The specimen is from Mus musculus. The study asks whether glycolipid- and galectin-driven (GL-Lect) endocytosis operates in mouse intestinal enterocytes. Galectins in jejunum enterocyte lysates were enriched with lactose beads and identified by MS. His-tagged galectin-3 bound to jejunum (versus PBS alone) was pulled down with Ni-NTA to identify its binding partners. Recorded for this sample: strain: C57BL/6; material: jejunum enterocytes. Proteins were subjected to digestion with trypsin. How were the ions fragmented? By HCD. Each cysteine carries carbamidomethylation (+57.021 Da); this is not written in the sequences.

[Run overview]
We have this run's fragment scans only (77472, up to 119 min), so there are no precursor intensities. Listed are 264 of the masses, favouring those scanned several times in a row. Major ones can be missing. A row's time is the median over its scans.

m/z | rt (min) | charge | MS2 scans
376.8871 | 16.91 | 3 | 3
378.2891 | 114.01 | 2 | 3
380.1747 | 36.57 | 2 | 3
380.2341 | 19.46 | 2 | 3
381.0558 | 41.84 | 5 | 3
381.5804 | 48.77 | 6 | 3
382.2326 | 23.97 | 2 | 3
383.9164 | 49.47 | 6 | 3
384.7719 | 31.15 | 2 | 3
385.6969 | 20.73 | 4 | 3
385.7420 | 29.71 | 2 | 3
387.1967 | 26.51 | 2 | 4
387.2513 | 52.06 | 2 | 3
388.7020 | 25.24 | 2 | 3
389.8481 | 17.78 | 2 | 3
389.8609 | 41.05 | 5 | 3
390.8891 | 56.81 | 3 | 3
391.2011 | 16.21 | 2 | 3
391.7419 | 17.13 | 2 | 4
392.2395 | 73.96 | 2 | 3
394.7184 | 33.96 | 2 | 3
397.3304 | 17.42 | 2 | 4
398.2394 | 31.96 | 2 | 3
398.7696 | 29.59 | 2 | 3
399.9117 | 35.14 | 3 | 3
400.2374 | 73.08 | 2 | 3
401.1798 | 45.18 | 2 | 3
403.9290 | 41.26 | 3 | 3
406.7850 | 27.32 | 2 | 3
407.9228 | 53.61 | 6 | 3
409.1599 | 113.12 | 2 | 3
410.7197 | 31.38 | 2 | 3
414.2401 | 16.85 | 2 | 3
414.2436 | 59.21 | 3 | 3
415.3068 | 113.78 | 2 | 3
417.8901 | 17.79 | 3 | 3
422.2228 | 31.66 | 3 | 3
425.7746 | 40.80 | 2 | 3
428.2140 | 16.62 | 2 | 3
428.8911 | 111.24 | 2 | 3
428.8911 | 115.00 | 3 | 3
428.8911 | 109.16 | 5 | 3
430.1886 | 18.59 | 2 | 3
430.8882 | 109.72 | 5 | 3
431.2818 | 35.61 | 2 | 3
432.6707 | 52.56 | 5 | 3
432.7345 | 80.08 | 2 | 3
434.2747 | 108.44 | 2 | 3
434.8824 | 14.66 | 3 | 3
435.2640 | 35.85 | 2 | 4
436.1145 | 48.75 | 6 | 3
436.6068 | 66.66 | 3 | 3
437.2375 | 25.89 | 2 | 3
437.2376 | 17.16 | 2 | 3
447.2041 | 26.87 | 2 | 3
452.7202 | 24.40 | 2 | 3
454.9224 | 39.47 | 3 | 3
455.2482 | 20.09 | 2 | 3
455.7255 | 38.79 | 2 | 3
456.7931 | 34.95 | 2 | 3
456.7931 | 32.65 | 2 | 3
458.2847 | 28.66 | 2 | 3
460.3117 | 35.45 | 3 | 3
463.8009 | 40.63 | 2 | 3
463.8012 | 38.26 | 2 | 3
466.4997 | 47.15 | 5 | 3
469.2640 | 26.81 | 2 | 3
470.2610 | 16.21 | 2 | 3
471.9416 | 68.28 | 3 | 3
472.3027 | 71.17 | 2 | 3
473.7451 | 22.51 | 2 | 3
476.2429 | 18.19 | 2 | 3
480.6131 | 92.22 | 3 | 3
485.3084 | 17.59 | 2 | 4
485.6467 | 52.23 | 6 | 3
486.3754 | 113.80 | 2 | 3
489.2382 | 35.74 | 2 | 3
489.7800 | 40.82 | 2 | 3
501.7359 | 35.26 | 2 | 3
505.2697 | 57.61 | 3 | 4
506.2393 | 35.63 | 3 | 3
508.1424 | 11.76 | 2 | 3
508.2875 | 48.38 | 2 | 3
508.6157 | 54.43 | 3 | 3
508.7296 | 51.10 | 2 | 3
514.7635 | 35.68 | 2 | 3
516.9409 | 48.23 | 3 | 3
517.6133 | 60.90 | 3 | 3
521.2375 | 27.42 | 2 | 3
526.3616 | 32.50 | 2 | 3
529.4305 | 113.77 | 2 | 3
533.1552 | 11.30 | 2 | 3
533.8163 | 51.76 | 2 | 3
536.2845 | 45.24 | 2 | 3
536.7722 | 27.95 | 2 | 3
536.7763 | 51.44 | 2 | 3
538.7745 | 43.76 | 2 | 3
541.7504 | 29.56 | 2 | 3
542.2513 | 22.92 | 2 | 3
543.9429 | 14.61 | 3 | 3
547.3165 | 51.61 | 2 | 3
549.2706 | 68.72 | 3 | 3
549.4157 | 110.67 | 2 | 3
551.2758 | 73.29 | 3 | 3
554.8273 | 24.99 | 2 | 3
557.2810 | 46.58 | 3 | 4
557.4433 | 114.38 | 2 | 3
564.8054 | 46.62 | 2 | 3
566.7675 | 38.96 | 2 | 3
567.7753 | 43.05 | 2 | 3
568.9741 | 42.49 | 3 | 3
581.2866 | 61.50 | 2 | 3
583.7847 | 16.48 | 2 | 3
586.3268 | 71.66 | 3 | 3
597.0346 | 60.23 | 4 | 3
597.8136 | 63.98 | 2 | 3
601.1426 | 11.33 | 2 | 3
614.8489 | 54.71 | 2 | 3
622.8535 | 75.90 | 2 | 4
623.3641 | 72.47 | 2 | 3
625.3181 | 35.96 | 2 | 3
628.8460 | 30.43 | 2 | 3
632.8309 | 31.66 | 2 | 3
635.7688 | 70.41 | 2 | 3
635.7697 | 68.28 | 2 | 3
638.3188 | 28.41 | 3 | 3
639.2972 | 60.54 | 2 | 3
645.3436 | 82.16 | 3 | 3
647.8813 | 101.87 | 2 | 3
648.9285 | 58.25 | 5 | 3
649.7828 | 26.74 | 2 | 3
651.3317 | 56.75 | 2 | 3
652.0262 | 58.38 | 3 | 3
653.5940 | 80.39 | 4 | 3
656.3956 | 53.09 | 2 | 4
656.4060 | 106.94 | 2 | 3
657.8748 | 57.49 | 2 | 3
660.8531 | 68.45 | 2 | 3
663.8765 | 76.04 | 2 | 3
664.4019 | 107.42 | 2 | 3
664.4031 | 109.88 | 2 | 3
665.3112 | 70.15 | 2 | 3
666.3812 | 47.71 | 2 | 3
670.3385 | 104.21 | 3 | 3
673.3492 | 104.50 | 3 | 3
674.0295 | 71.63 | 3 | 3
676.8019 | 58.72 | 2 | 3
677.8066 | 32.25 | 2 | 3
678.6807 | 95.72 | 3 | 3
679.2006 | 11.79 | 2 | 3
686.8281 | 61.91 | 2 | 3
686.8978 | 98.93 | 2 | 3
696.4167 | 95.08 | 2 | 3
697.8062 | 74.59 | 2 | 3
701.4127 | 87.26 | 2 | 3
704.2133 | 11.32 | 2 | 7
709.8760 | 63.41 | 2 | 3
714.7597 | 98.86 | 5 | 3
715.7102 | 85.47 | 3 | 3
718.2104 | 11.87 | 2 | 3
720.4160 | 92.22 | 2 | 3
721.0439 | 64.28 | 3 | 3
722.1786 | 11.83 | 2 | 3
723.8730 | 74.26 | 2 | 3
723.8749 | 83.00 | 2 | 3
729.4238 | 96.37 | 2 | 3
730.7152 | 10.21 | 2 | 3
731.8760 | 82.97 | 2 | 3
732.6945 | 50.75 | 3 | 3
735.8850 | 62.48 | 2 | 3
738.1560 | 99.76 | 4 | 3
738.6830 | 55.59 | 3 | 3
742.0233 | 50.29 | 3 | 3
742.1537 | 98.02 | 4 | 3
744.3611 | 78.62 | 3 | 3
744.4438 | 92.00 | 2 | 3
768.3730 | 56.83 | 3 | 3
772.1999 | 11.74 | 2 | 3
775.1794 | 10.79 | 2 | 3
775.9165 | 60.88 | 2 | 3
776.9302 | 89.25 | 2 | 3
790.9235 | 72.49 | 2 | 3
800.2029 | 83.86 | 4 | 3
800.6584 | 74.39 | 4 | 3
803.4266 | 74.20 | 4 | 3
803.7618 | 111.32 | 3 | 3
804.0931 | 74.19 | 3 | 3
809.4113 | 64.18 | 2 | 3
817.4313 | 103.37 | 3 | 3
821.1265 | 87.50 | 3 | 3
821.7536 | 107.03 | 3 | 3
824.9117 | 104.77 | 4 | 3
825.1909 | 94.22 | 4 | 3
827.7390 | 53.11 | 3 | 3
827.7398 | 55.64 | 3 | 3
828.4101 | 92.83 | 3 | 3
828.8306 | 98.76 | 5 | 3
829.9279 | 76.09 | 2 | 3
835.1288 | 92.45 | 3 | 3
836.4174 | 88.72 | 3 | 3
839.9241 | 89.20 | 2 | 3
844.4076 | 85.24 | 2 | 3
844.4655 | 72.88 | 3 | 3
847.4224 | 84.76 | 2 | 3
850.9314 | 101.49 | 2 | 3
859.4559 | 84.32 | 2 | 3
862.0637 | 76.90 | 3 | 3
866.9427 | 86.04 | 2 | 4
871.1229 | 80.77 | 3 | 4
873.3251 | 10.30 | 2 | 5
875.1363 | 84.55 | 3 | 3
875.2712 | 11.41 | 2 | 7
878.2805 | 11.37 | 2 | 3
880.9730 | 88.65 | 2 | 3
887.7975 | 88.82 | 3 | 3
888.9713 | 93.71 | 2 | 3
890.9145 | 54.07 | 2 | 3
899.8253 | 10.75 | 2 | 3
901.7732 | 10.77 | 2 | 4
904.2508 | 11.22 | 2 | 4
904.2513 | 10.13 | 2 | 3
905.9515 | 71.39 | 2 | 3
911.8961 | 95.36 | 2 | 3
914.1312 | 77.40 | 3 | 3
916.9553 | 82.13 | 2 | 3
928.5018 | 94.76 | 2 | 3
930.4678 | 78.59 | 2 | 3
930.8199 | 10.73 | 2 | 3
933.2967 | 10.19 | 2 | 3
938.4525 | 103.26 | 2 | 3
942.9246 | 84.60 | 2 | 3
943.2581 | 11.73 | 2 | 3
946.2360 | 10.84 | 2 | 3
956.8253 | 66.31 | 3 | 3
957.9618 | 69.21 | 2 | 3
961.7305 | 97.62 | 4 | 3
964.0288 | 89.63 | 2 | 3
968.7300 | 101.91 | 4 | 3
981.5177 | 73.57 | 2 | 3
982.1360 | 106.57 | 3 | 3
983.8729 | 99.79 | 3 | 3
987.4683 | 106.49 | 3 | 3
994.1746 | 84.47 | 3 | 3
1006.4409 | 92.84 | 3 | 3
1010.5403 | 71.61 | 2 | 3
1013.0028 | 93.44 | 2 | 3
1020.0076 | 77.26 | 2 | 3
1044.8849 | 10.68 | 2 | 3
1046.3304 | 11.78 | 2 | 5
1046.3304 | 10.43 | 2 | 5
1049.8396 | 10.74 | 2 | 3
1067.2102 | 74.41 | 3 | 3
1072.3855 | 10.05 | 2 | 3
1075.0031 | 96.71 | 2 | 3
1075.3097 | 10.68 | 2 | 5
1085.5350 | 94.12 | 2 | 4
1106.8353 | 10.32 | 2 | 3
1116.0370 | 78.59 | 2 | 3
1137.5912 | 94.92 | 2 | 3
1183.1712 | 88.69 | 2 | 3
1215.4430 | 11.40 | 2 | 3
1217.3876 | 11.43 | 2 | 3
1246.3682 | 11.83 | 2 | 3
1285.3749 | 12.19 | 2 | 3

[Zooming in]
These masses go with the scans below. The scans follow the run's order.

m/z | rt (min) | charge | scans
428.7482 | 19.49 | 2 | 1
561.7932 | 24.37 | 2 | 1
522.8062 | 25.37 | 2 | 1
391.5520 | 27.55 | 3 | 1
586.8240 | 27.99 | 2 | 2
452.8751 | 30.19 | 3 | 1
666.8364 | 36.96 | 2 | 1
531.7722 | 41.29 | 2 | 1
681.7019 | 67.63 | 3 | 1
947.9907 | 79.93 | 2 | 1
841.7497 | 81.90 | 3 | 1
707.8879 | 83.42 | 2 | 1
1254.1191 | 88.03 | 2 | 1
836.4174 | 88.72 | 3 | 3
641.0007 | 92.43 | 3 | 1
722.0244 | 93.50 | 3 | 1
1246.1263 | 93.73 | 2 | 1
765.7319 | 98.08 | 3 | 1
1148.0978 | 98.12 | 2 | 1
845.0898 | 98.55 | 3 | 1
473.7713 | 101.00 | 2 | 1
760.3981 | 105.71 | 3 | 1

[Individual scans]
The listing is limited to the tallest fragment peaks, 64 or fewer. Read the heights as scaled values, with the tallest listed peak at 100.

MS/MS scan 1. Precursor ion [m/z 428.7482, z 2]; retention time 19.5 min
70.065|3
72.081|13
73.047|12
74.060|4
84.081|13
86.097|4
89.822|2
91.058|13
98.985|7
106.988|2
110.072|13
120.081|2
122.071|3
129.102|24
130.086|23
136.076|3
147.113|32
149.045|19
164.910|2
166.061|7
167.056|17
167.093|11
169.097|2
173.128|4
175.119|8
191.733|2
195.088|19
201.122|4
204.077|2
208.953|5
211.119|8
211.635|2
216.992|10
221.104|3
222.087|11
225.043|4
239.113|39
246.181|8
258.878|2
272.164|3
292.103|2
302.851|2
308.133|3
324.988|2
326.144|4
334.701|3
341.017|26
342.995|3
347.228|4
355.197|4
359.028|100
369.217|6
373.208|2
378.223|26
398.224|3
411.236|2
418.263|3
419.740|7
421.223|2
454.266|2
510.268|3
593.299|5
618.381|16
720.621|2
What each peak is:
239.113 b2
147.113 y1
378.223 y7^2+
129.102 y1-H2O
130.086 y1-NH3
618.381 y6
84.081 Imm-K-NH3
110.072 Imm-H
72.081 Imm-V
211.119 a2
246.181 y2
419.740 parent-H2O^2+
369.217 y7-H2O^2+
593.299 b6-H2O
74.060 a1
326.144 b3
201.122 y4-NH3^2+
347.228 y3
86.097 Imm-L/I
418.263 y4
308.133 b3-H2O
221.104 b2-H2O
510.268 b5
373.208 internal SLAT
421.223 b4-H2O
Matches:
- THSLATVK (0.99)

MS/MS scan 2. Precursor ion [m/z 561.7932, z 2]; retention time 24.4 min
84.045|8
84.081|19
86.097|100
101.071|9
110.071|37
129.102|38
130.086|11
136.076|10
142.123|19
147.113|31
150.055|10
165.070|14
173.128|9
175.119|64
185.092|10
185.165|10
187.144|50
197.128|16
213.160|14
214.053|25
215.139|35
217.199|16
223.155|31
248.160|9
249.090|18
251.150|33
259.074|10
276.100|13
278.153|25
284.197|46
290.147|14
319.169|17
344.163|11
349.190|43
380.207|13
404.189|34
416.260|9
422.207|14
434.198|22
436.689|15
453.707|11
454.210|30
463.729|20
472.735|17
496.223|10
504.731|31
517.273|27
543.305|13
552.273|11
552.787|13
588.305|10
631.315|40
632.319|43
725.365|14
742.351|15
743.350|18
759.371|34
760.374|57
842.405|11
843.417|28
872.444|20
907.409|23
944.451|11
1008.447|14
What each peak is:
86.097 Imm-L/I
175.119 y1
110.071 Imm-H
251.150 b2
223.155 a2
517.273 b4-H2O
872.444 y8
725.365 y7
380.207 b3-H2O
552.787 parent-H2O^2+
588.305 y6
416.260 y4
Matches:
- HLFHGDVAAR (0.99)

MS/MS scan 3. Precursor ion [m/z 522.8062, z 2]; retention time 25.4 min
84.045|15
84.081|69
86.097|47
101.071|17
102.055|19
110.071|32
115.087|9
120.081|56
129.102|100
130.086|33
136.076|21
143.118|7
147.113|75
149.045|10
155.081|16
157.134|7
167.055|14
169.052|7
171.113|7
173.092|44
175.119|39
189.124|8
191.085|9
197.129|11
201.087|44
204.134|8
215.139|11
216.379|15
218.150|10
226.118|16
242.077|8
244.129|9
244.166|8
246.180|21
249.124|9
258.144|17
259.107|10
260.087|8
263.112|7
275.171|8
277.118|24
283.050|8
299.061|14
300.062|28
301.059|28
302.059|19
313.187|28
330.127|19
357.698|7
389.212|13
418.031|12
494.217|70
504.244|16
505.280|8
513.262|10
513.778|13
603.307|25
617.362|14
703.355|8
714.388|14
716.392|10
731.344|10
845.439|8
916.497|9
What each peak is:
129.102 y1-H2O
147.113 y1
84.081 Imm-K-NH3
86.097 Imm-L/I
130.086 y1-NH3
101.071 Imm-Q
258.144 y2-NH3
226.118 b2-H2O
84.045 Imm-Q-NH3
617.362 y6
244.129 b2
275.171 y2
Matches:
- KDAIAASIQK (0.99)

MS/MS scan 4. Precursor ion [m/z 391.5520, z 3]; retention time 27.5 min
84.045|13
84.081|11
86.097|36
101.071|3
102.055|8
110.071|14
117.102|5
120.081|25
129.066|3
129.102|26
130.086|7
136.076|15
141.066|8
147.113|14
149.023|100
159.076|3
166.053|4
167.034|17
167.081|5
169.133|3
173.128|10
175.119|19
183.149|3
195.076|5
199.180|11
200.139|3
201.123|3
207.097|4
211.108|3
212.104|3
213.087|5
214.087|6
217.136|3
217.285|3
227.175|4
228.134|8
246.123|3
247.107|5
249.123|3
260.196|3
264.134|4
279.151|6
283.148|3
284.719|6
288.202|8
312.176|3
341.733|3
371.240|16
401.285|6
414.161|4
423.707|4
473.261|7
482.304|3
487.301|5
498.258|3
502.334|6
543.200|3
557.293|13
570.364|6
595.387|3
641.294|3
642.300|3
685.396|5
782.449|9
What each peak is:
175.119 y1
371.240 y3
136.076 Imm-Y
84.045 Imm-Q-NH3
84.081 Imm-K-NH3
782.449 y7
228.134 b2
473.261 y8^2+
685.396 y6
482.304 y4-NH3
211.108 b2-NH3
200.139 a2
101.071 Imm-Q
Matches:
- VQYPDAKPVR (0.99)

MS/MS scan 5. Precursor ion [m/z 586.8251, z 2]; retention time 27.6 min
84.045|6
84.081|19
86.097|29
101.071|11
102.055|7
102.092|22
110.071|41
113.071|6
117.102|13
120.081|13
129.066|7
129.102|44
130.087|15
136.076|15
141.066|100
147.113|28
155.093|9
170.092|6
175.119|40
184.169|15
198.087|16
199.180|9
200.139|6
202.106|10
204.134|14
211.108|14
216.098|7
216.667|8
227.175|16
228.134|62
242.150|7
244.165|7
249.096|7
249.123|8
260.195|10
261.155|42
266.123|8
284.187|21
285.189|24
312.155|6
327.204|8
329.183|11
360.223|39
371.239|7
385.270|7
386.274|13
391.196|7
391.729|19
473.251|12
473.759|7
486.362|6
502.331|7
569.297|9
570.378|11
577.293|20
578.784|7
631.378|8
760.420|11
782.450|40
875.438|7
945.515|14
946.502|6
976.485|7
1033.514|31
Same neutral mass as scan 4, in a different charge state and at about the same time. Recurring here: that scan's b2, y1, y3 and y7.
What each peak is:
228.134 b2
782.450 y7
175.119 y1
84.081 Imm-K-NH3
391.729 y7^2+
136.076 Imm-Y
945.515 y8
211.108 b2-NH3
101.071 Imm-Q
391.196 b3
371.239 y3
84.045 Imm-Q-NH3
200.139 a2
Matches:
- VQYPDAKPVR (0.99)

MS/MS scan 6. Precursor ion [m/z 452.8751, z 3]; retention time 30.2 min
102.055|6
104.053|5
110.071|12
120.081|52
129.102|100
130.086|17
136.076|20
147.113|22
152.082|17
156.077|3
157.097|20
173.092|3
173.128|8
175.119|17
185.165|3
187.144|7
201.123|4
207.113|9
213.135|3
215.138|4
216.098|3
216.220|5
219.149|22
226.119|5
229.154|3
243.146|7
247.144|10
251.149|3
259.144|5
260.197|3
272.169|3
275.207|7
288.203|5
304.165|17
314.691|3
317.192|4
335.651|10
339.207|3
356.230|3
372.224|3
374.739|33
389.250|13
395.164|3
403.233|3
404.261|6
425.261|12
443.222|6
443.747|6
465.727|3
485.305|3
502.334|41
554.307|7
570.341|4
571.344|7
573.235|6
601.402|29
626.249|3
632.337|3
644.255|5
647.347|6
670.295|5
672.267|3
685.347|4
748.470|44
What each peak is:
136.076 Imm-Y
175.119 y1
152.082 a1
110.071 Imm-H
425.261 y3
554.307 y4
102.055 Imm-E
288.203 y2
104.053 Imm-M
685.347 y5
672.267 b5
395.164 b3
213.135 y3^2+
Matches:
- (ac)-HTNYNMEHIR (0.30)
- none of these (0.70)

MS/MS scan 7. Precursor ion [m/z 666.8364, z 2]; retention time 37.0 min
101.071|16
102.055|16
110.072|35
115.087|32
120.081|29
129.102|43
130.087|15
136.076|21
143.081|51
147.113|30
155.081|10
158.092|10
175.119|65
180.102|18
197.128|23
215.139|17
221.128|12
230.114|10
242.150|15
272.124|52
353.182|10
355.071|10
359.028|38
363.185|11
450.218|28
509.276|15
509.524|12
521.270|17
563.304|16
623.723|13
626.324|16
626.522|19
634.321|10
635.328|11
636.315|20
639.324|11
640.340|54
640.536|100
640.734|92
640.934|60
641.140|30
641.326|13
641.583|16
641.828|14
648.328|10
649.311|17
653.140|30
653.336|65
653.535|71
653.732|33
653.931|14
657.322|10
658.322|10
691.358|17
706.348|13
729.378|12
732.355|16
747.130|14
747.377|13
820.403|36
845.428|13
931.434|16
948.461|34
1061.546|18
What each peak is:
272.124 b3
143.081 b2
129.102 y1-H2O
820.403 y7
948.461 y8
115.087 a2
147.113 y1
450.218 y4
1061.546 y9
691.358 y6
101.071 Imm-Q
563.304 y5
931.434 y8-NH3
102.055 Imm-E
130.087 y1-NH3
363.185 y3
658.322 parent-NH3^2+
Matches:
- AAELQEQLSSEK (0.99)

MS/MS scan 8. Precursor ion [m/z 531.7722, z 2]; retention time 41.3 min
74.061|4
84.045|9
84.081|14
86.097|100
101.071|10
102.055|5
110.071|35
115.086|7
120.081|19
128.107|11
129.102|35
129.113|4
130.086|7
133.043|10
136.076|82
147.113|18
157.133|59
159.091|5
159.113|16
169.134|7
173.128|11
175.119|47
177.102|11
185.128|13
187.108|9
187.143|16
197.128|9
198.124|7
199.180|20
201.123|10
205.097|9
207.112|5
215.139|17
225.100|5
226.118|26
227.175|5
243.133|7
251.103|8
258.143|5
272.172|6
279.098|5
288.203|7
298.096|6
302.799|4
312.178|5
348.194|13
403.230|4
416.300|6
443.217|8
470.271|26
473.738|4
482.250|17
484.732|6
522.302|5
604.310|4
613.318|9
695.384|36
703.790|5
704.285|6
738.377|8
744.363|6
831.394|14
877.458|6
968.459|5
What each peak is:
136.076 Imm-Y
175.119 y1
695.384 y6
470.271 y4
120.081 Imm-F
348.194 y6^2+
177.102 a2
101.071 Imm-Q
84.045 Imm-Q-NH3
205.097 b2
272.172 y2
74.061 Imm-T
129.113 Imm-R
Matches:
- GFYPQPTPR (0.98)

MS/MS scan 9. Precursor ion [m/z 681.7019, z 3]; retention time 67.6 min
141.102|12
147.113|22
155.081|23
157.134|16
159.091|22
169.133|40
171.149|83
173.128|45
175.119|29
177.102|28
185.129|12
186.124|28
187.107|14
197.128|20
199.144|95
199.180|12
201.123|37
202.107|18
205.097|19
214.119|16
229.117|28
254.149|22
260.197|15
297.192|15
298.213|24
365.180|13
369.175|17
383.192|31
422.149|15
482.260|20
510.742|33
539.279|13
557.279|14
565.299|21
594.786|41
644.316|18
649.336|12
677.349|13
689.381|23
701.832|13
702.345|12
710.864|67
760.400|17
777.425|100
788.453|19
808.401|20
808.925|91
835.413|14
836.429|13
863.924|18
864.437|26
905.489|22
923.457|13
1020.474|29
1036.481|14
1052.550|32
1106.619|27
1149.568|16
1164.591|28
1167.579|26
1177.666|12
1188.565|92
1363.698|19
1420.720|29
What each peak is:
777.425 y6
199.144 b2
808.925 y14^2+
171.149 a2
710.864 y12^2+
1052.550 y8
383.192 internal EPVG
1420.720 y12
1167.579 y9
864.437 y15-H2O^2+
298.213 b3
254.149 internal PVG
147.113 y1
905.489 y7
565.299 internal PVGPVD
1363.698 y11
369.175 internal GPVD
760.400 y13^2+
1149.568 y9-H2O
702.345 y12-NH3^2+
Matches:
- VVVEPVGPVDFQPETFRK (0.99)

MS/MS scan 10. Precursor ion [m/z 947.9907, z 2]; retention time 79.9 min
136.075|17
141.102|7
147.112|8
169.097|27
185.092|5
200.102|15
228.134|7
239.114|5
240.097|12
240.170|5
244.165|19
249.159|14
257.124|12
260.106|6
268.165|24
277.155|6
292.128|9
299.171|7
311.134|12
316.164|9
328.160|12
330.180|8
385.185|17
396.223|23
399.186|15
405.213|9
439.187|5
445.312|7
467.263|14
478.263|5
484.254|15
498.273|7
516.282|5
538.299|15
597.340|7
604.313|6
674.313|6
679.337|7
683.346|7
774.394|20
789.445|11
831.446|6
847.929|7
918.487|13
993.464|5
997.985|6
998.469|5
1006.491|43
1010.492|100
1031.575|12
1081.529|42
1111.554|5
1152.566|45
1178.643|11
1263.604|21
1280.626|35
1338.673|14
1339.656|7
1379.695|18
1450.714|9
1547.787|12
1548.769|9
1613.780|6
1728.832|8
What each peak is:
1010.492 y9
1152.566 y11
1081.529 y10
1280.626 y12
169.097 internal PA
268.165 internal PAV
396.223 internal PAVQ
1263.604 y12-NH3
774.394 y15^2+
244.165 y2
1379.695 y13
538.299 internal PAVQAA
200.102 internal QA
467.263 internal PAVQA
1547.787 y15
316.164 internal FPA
330.180 b3-H2O
147.112 y1
299.171 internal AVQ
228.134 internal VQ
847.929 y16^2+
597.340 b6-H2O
679.337 y6
141.102 internal PA-CO
498.273 b5-H2O
478.263 y4
185.092 internal PS
516.282 b5
993.464 y9-NH3
Matches:
- ISFPAVQAAPSFSNSFPK (0.99)
Probably mixed in: LYQQAQVPSVDFQCFLETNEGLKK [z=3] - b2 277.155, b3 405.213, y4 445.312, y7 789.445, y8 918.487, y9 1031.575, y10 1178.643, y11 1338.673, y14 1728.832

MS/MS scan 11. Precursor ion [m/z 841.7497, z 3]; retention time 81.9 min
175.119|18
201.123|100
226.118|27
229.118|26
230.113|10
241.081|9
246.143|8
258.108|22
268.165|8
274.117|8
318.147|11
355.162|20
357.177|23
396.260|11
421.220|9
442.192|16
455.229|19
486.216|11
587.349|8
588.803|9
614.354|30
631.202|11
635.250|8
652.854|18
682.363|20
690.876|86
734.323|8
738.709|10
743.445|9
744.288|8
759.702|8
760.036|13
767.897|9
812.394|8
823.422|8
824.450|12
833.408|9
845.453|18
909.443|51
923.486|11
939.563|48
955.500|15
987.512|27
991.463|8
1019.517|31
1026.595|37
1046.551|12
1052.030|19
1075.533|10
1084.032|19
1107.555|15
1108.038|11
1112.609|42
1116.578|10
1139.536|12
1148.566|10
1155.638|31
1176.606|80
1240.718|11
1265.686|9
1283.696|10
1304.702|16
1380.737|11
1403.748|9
What each peak is:
201.123 a2
1176.606 y10
909.443 y7
1112.609 y10-CH4SO
1019.517 y18^2+
987.512 y18-CH4SO^2+
229.118 b2
357.177 b3
258.108 internal QE
455.229 y7^2+
1084.032 y19^2+
1052.030 b19^2+
652.854 y11^2+
175.119 y1
845.453 y7-CH4SO
1304.702 y11
955.500 y16^2+
1139.536 y20-NH3^2+
824.450 y14^2+
396.260 internal KPGL
923.486 y16-CH4SO^2+
486.216 b4
230.113 internal QE-CO
1075.533 y19-NH3^2+
588.803 y10^2+
421.220 y3
767.897 y13^2+
1403.748 y12
268.165 internal PGL
812.394 y6
Matches:
- DIQEGADM(ox)LMVKPGLPYLDM(ox)VR (0.98)

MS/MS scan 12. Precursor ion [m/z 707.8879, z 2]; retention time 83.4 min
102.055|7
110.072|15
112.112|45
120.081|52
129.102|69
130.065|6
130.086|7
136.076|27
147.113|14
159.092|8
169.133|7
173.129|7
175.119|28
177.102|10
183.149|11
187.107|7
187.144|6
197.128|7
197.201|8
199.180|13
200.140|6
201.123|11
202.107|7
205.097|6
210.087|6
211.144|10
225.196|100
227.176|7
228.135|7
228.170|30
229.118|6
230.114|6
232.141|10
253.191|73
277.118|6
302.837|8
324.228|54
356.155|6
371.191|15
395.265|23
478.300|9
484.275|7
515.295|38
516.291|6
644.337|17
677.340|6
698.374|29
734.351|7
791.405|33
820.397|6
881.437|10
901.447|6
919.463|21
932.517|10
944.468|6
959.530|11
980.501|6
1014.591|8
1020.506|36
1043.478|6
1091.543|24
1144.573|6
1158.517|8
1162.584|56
What each peak is:
225.196 a2
253.191 b2
1162.584 y11
324.228 b3
120.081 Imm-F
112.112 a1
515.295 y5
1020.506 y9
791.405 y7
175.119 y1
1091.543 y10
395.265 b4
919.463 y8
644.337 y6
478.300 b5-H2O
102.055 Imm-E
1144.573 y11-H2O
230.114 internal TQ
980.501 b9-NH3
901.447 y8-H2O
277.118 internal FE
Matches:
- (+26)-ILAATQFEPTAAR (0.80)
- none of these (0.20)

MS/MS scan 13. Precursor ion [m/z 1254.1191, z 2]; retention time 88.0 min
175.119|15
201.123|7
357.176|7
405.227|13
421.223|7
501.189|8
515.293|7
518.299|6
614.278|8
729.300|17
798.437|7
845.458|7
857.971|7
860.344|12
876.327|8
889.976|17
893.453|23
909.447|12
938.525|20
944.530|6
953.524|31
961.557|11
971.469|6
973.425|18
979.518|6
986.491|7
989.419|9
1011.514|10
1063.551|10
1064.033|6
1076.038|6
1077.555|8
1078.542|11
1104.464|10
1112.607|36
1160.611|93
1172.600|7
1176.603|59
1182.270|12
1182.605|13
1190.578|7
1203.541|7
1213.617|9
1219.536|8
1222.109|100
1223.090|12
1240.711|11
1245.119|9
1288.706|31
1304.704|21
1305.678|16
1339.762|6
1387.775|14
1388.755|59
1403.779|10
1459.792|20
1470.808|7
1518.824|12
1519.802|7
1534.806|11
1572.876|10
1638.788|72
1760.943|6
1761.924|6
Relative to scan 11, the neutral mass is about 16.00 Da lighter. Recurring here: scan 11's b3 and y1. Moved by the same mass: that scan's y3 to 405.227, y7 to 893.453, y10 to 1160.611, y11 to 1288.706, y12 to 1387.775.
What each peak is:
1160.611 y10
1288.706 y11
893.453 y7
973.425 b9
729.300 b7
889.976 y15^2+
175.119 y1
1387.775 y12
405.227 y3
860.344 b8
1534.806 y13
1011.514 y18^2+
1063.551 y9
1245.119 parent-H2O^2+
1219.536 b11
614.278 b6
357.176 b3
1470.808 y13-CH4SO
857.971 y15-CH4SO^2+
201.123 a2
979.518 y18-CH4SO^2+
1076.038 y19^2+
Matches:
- DIQEGADMLM(ox)VKPGLPYLDMVR (0.75)
- DIQEGADM(ox)LMVKPGLPYLDMVR (0.20)

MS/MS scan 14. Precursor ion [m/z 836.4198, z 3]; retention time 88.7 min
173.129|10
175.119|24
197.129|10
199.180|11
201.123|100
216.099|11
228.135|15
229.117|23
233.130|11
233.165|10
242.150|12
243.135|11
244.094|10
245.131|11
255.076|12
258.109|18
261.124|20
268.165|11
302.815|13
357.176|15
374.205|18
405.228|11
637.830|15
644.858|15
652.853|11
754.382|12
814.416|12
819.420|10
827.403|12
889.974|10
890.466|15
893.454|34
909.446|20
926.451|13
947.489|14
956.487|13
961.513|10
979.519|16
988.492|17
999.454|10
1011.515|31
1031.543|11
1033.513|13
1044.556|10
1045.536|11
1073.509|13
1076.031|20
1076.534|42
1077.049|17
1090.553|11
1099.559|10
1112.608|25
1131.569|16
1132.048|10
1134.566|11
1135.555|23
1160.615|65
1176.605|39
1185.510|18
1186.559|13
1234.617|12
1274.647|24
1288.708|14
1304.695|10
Compared with scan 11, the neutral mass is about 15.99 Da lighter. Shared peaks include that scan's b2, b3 and y1. Moved by the same mass, divided by the ion's charge: that scan's y3 to 405.228, y7 to 893.454, y10 to 1160.615, y11 to 1288.708, y11^2+ to 644.858.
What each peak is:
201.123 a2
1160.615 y10
1076.534 y19^2+ M+1
893.454 y7
1011.515 y18^2+
175.119 y1
229.117 b2
1076.031 y19^2+
374.205 internal LPY
258.109 internal EGA
979.519 y18-CH4SO^2+
644.858 y11^2+
357.176 b3
947.489 y16^2+
1288.708 y11
268.165 internal PGL
405.228 y3
244.094 internal GAD
889.974 y15^2+
Matches:
- DIQEGADM(ox)LMVKPGLPYLDMVR (0.50)
- DIQEGADMLM(ox)VKPGLPYLDMVR (0.35)

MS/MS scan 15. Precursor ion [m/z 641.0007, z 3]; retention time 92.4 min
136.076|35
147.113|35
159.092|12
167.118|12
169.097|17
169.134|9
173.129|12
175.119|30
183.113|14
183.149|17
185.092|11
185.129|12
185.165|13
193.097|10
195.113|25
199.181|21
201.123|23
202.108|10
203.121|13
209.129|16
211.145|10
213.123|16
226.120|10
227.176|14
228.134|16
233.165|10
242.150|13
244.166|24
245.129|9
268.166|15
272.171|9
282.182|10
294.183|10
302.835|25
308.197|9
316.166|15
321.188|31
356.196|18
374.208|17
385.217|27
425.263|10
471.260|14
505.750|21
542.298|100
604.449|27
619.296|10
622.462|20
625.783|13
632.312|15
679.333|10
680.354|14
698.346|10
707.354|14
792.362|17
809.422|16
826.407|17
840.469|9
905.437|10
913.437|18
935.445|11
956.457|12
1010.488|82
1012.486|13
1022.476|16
Against scan 10, this peptide measures about 26.01 Da heavier. Shared peaks include scan 10's y1, y2, y6 and y9. Shifted by that mass: scan 10's b5 to 542.298.
What each peak is:
542.298 b5
1010.488 y9
147.113 y1
244.166 y2
505.750 y9^2+
913.437 y8
356.196 b3-H2O
826.407 y7
374.208 b3
209.129 b2-H2O
632.312 y12-NH3^2+
316.166 internal FPA
268.166 internal PAV
471.260 b4
679.333 y6
840.469 b8
Matches:
- (+26)-ISFPAVQAAPSFSNSFPK (0.85)
- none of these (0.15)

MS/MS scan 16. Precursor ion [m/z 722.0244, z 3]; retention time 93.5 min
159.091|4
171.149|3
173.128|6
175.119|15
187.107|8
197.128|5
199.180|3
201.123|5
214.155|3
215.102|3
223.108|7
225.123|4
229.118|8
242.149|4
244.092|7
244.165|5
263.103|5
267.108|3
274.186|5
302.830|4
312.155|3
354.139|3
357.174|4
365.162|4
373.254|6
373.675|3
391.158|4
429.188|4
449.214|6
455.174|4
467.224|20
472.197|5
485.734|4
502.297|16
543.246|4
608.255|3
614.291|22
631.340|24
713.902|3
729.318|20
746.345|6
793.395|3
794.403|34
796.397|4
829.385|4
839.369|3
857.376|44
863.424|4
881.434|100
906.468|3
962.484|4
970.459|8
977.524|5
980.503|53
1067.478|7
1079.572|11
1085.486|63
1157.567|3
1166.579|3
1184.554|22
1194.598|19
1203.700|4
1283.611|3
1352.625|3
What each peak is:
881.434 y7
1085.486 b9
980.503 y8
857.376 b7
794.403 y6
631.340 y5
614.291 b5
1184.554 b10
729.318 b6
467.224 b4
1194.598 y10
502.297 y4
175.119 y1
1079.572 y9
187.107 internal VS
229.118 internal LD
970.459 b8
244.092 internal DQ
1067.478 b9-H2O
373.254 y3
449.214 b4-H2O
173.128 internal SI-CO
201.123 internal SI
263.103 internal FD
274.186 y2
357.174 internal DQL
429.188 b7^2+
485.734 b8^2+
242.149 internal QL
543.246 b9^2+
863.424 y7-H2O
829.385 a7
365.162 b6^2+
962.484 y8-H2O
391.158 internal FDQ
215.102 internal DV
839.369 b7-H2O
1283.611 b11
214.155 internal QL-CO
354.139 b3
267.108 b2
Matches:
- (ac)-HSSIFDQLDVVSYEEVVR (0.70)
- none of these (0.30)

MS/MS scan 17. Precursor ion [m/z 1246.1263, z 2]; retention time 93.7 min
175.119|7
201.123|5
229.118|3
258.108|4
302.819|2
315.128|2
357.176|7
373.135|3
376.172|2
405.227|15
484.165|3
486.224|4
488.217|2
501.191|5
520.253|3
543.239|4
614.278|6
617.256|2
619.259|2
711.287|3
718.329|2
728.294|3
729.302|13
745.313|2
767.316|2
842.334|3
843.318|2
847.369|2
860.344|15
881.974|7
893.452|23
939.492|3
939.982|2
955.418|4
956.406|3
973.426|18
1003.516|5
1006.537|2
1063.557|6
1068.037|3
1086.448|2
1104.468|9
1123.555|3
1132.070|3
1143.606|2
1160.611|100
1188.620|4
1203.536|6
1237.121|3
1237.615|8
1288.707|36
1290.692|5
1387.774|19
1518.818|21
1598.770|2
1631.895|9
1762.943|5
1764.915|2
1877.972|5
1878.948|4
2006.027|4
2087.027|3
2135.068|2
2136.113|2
Relative to scan 11, the neutral mass is about 31.99 Da lighter. Recurring here: that scan's b2, b3 and y1. Shifted by that mass, divided by the ion's charge: that scan's y16^2+ to 939.492, y18^2+ to 1003.516, y19^2+ to 1068.037.
What each peak is:
1160.611 y10
1288.707 y11
893.452 y7
1518.818 y13
1387.774 y12
973.426 b9
405.227 y3
860.344 b8
729.302 b7
1631.895 y14
1104.468 b10
1237.615 parent-NH3^2+
881.974 y15^2+
357.176 b3
175.119 y1
1203.536 b11
1063.557 y9
614.278 b6
201.123 a2
1762.943 y15
1877.972 y16
1003.516 y18^2+
543.239 b5
955.418 b9-H2O
258.108 internal QE
2006.027 y18
1237.121 parent-H2O^2+
842.334 b8-H2O
1132.070 y20^2+
229.118 b2
1123.555 y20-NH3^2+
2087.027 b19
1068.037 y19^2+
939.492 y16^2+
711.287 b7-H2O
373.135 internal EGAD
520.253 y4
956.406 b9-NH3
843.318 b8-NH3
1086.448 b10-H2O
315.128 internal QEG
1006.537 y8
2135.068 y19
376.172 internal MLM
Matches:
- DIQEGADMLMVKPGLPYLDMVR (0.99)

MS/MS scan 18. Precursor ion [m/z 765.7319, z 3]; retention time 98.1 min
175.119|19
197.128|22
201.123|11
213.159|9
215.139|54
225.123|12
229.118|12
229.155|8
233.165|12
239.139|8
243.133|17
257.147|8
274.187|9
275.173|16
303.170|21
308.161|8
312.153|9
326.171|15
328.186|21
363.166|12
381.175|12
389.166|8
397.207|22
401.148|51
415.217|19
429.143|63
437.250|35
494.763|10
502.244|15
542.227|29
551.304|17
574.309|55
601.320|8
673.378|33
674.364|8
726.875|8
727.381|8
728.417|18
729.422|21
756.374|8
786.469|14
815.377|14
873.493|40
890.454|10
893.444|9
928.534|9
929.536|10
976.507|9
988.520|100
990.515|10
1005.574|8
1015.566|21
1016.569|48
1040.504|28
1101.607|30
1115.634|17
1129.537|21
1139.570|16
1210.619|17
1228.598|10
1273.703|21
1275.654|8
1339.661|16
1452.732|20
What each peak is:
215.139 a2
1040.504 y8
1452.732 y12
1210.619 y10
243.133 b2
1339.661 y11
1139.570 y9
225.123 b2-H2O
890.454 y15^2+
893.444 y7
976.507 y8-CH4SO
312.153 b3-H2O
1275.654 y11-CH4SO
727.381 y12^2+ M+1
726.875 y12^2+
Matches:
- ELSSVDLVIEAVFEDM(ox)NLKK (0.90)

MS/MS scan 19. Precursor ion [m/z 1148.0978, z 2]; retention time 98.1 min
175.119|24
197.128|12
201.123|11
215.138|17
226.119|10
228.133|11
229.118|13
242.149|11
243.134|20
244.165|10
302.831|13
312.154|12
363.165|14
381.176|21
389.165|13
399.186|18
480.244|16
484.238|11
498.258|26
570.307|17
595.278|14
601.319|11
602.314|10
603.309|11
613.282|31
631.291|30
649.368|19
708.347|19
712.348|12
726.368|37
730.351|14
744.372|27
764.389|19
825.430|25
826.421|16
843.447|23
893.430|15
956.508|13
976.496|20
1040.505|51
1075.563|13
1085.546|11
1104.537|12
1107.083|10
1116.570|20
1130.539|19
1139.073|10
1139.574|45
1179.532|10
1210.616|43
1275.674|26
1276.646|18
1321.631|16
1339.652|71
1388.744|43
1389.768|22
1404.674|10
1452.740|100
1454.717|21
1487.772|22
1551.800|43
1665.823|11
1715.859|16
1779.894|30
The same neutral mass as scan 18, at another charge and at about the same time. Recurring here: scan 18's b2, y7, y8, y9, y10, y11 and y12.
What each peak is:
1452.740 y12
1339.652 y11
1040.505 y8
1139.574 y9
1551.800 y13
1210.616 y10
1388.744 y12-CH4SO
726.368 b7-H2O
613.282 b6-H2O
631.291 b6
1779.894 y15
744.372 b7
498.258 b5-H2O
825.430 b8-H2O
843.447 b8
243.134 b2
649.368 y5
764.389 y6
399.186 b4-H2O
215.138 a2
1321.631 y11-H2O
893.430 y7
389.165 internal SSVD
229.118 internal DL
312.154 b3-H2O
228.133 internal NL
201.123 internal LS
1139.073 parent-H2O^2+
Matches:
- ELSSVDLVIEAVFEDM(ox)NLKK (0.99)

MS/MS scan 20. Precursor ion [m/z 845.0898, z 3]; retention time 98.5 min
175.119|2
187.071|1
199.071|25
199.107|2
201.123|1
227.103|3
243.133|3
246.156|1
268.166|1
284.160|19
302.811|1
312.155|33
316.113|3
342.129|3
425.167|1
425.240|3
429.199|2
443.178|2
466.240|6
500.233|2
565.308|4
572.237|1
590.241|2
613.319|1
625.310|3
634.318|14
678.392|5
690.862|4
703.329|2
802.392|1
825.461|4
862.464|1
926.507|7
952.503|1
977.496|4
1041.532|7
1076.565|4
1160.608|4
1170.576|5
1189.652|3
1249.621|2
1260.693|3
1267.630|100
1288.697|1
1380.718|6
What each peak is:
1160.608 y10
243.133 a2
175.119 y1
1288.697 y11
Matches:
- (ac)-DIQEGADMLMVKPGLPYLDMVR (0.25)
- none of these (0.75)

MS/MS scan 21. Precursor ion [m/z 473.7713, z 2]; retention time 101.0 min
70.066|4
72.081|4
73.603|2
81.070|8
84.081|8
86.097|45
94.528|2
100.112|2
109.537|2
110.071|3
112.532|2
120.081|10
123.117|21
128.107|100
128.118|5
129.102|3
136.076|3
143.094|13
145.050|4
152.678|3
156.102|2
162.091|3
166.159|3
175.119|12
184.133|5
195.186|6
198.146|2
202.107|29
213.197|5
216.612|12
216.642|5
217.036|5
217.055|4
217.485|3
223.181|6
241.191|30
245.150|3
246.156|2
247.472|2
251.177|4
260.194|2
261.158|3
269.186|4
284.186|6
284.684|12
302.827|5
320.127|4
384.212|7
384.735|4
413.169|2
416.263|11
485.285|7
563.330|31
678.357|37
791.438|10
What each peak is:
128.107 a1
86.097 Imm-L/I
678.357 y6
563.330 y5
241.191 a2
175.119 y1
416.263 y4
791.438 y7
120.081 Imm-F
384.212 b3
251.177 b2-H2O
269.186 b2
320.127 internal DFG
156.102 b1
246.156 y2
Matches:
- (ac)-LIDFGLAR (0.65)
- (ac)-ILDFGLAR (0.25)

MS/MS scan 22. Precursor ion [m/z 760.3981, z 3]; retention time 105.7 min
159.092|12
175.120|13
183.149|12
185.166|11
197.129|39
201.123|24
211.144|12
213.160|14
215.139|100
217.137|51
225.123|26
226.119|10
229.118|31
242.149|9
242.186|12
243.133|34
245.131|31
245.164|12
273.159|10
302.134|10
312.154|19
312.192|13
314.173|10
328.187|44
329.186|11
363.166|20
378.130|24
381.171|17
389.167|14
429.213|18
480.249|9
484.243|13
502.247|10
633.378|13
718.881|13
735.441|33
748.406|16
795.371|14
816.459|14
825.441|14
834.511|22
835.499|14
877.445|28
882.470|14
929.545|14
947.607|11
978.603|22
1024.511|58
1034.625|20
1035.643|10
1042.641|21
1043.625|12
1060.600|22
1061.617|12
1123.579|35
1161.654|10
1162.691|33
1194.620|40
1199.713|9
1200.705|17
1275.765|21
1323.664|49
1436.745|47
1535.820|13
Against scan 18, this peptide measures about 16.00 Da lighter. The peaks in common include that scan's b2. Shifted by that mass: scan 18's y7 to 877.445, y8 to 1024.511, y9 to 1123.579, y10 to 1194.620, y11 to 1323.664.
What each peak is:
215.139 a2
1024.511 y8
1323.664 y11
1436.745 y12
328.187 internal VDL
1194.620 y10
1123.579 y9
243.133 b2
877.445 y7
225.123 b2-H2O
312.154 b3-H2O
748.406 y6
882.470 y15^2+
825.441 b8-H2O
389.167 internal SSVD
718.881 y12^2+
1535.820 y13
633.378 y5
302.134 internal SVD
314.173 internal IEA
Matches:
- ELSSVDLVIEAVFEDMNLKK (0.99)

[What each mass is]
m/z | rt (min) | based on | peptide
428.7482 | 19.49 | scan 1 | THSLATVK
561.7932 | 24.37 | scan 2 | HLFHGDVAAR
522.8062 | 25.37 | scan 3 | KDAIAASIQK
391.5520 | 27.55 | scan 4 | VQYPDAKPVR
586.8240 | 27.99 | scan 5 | VQYPDAKPVR
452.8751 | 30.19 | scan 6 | (ac)-HTNYNMEHIR (only a guess)
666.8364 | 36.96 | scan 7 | AAELQEQLSSEK
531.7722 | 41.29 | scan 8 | GFYPQPTPR
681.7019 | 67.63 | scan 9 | VVVEPVGPVDFQPETFRK
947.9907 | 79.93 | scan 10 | ISFPAVQAAPSFSNSFPK
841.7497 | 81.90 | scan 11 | DIQEGADM(ox)LMVKPGLPYLDM(ox)VR
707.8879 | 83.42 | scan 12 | (+26)-ILAATQFEPTAAR (uncertain)
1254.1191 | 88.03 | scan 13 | DIQEGADMLM(ox)VKPGLPYLDMVR (site uncertain)
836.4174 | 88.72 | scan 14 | DIQEGADM(ox)LMVKPGLPYLDMVR (site uncertain)
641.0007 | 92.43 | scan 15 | (+26)-ISFPAVQAAPSFSNSFPK
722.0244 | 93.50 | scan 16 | (ac)-HSSIFDQLDVVSYEEVVR (uncertain)
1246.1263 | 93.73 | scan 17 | DIQEGADMLMVKPGLPYLDMVR
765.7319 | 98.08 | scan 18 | ELSSVDLVIEAVFEDM(ox)NLKK
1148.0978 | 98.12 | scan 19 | ELSSVDLVIEAVFEDM(ox)NLKK
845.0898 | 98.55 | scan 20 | (ac)-DIQEGADMLMVKPGLPYLDMVR (only a guess)
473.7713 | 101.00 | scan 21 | (ac)-LIDFGLAR (I or L uncertain)
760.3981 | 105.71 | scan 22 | ELSSVDLVIEAVFEDMNLKK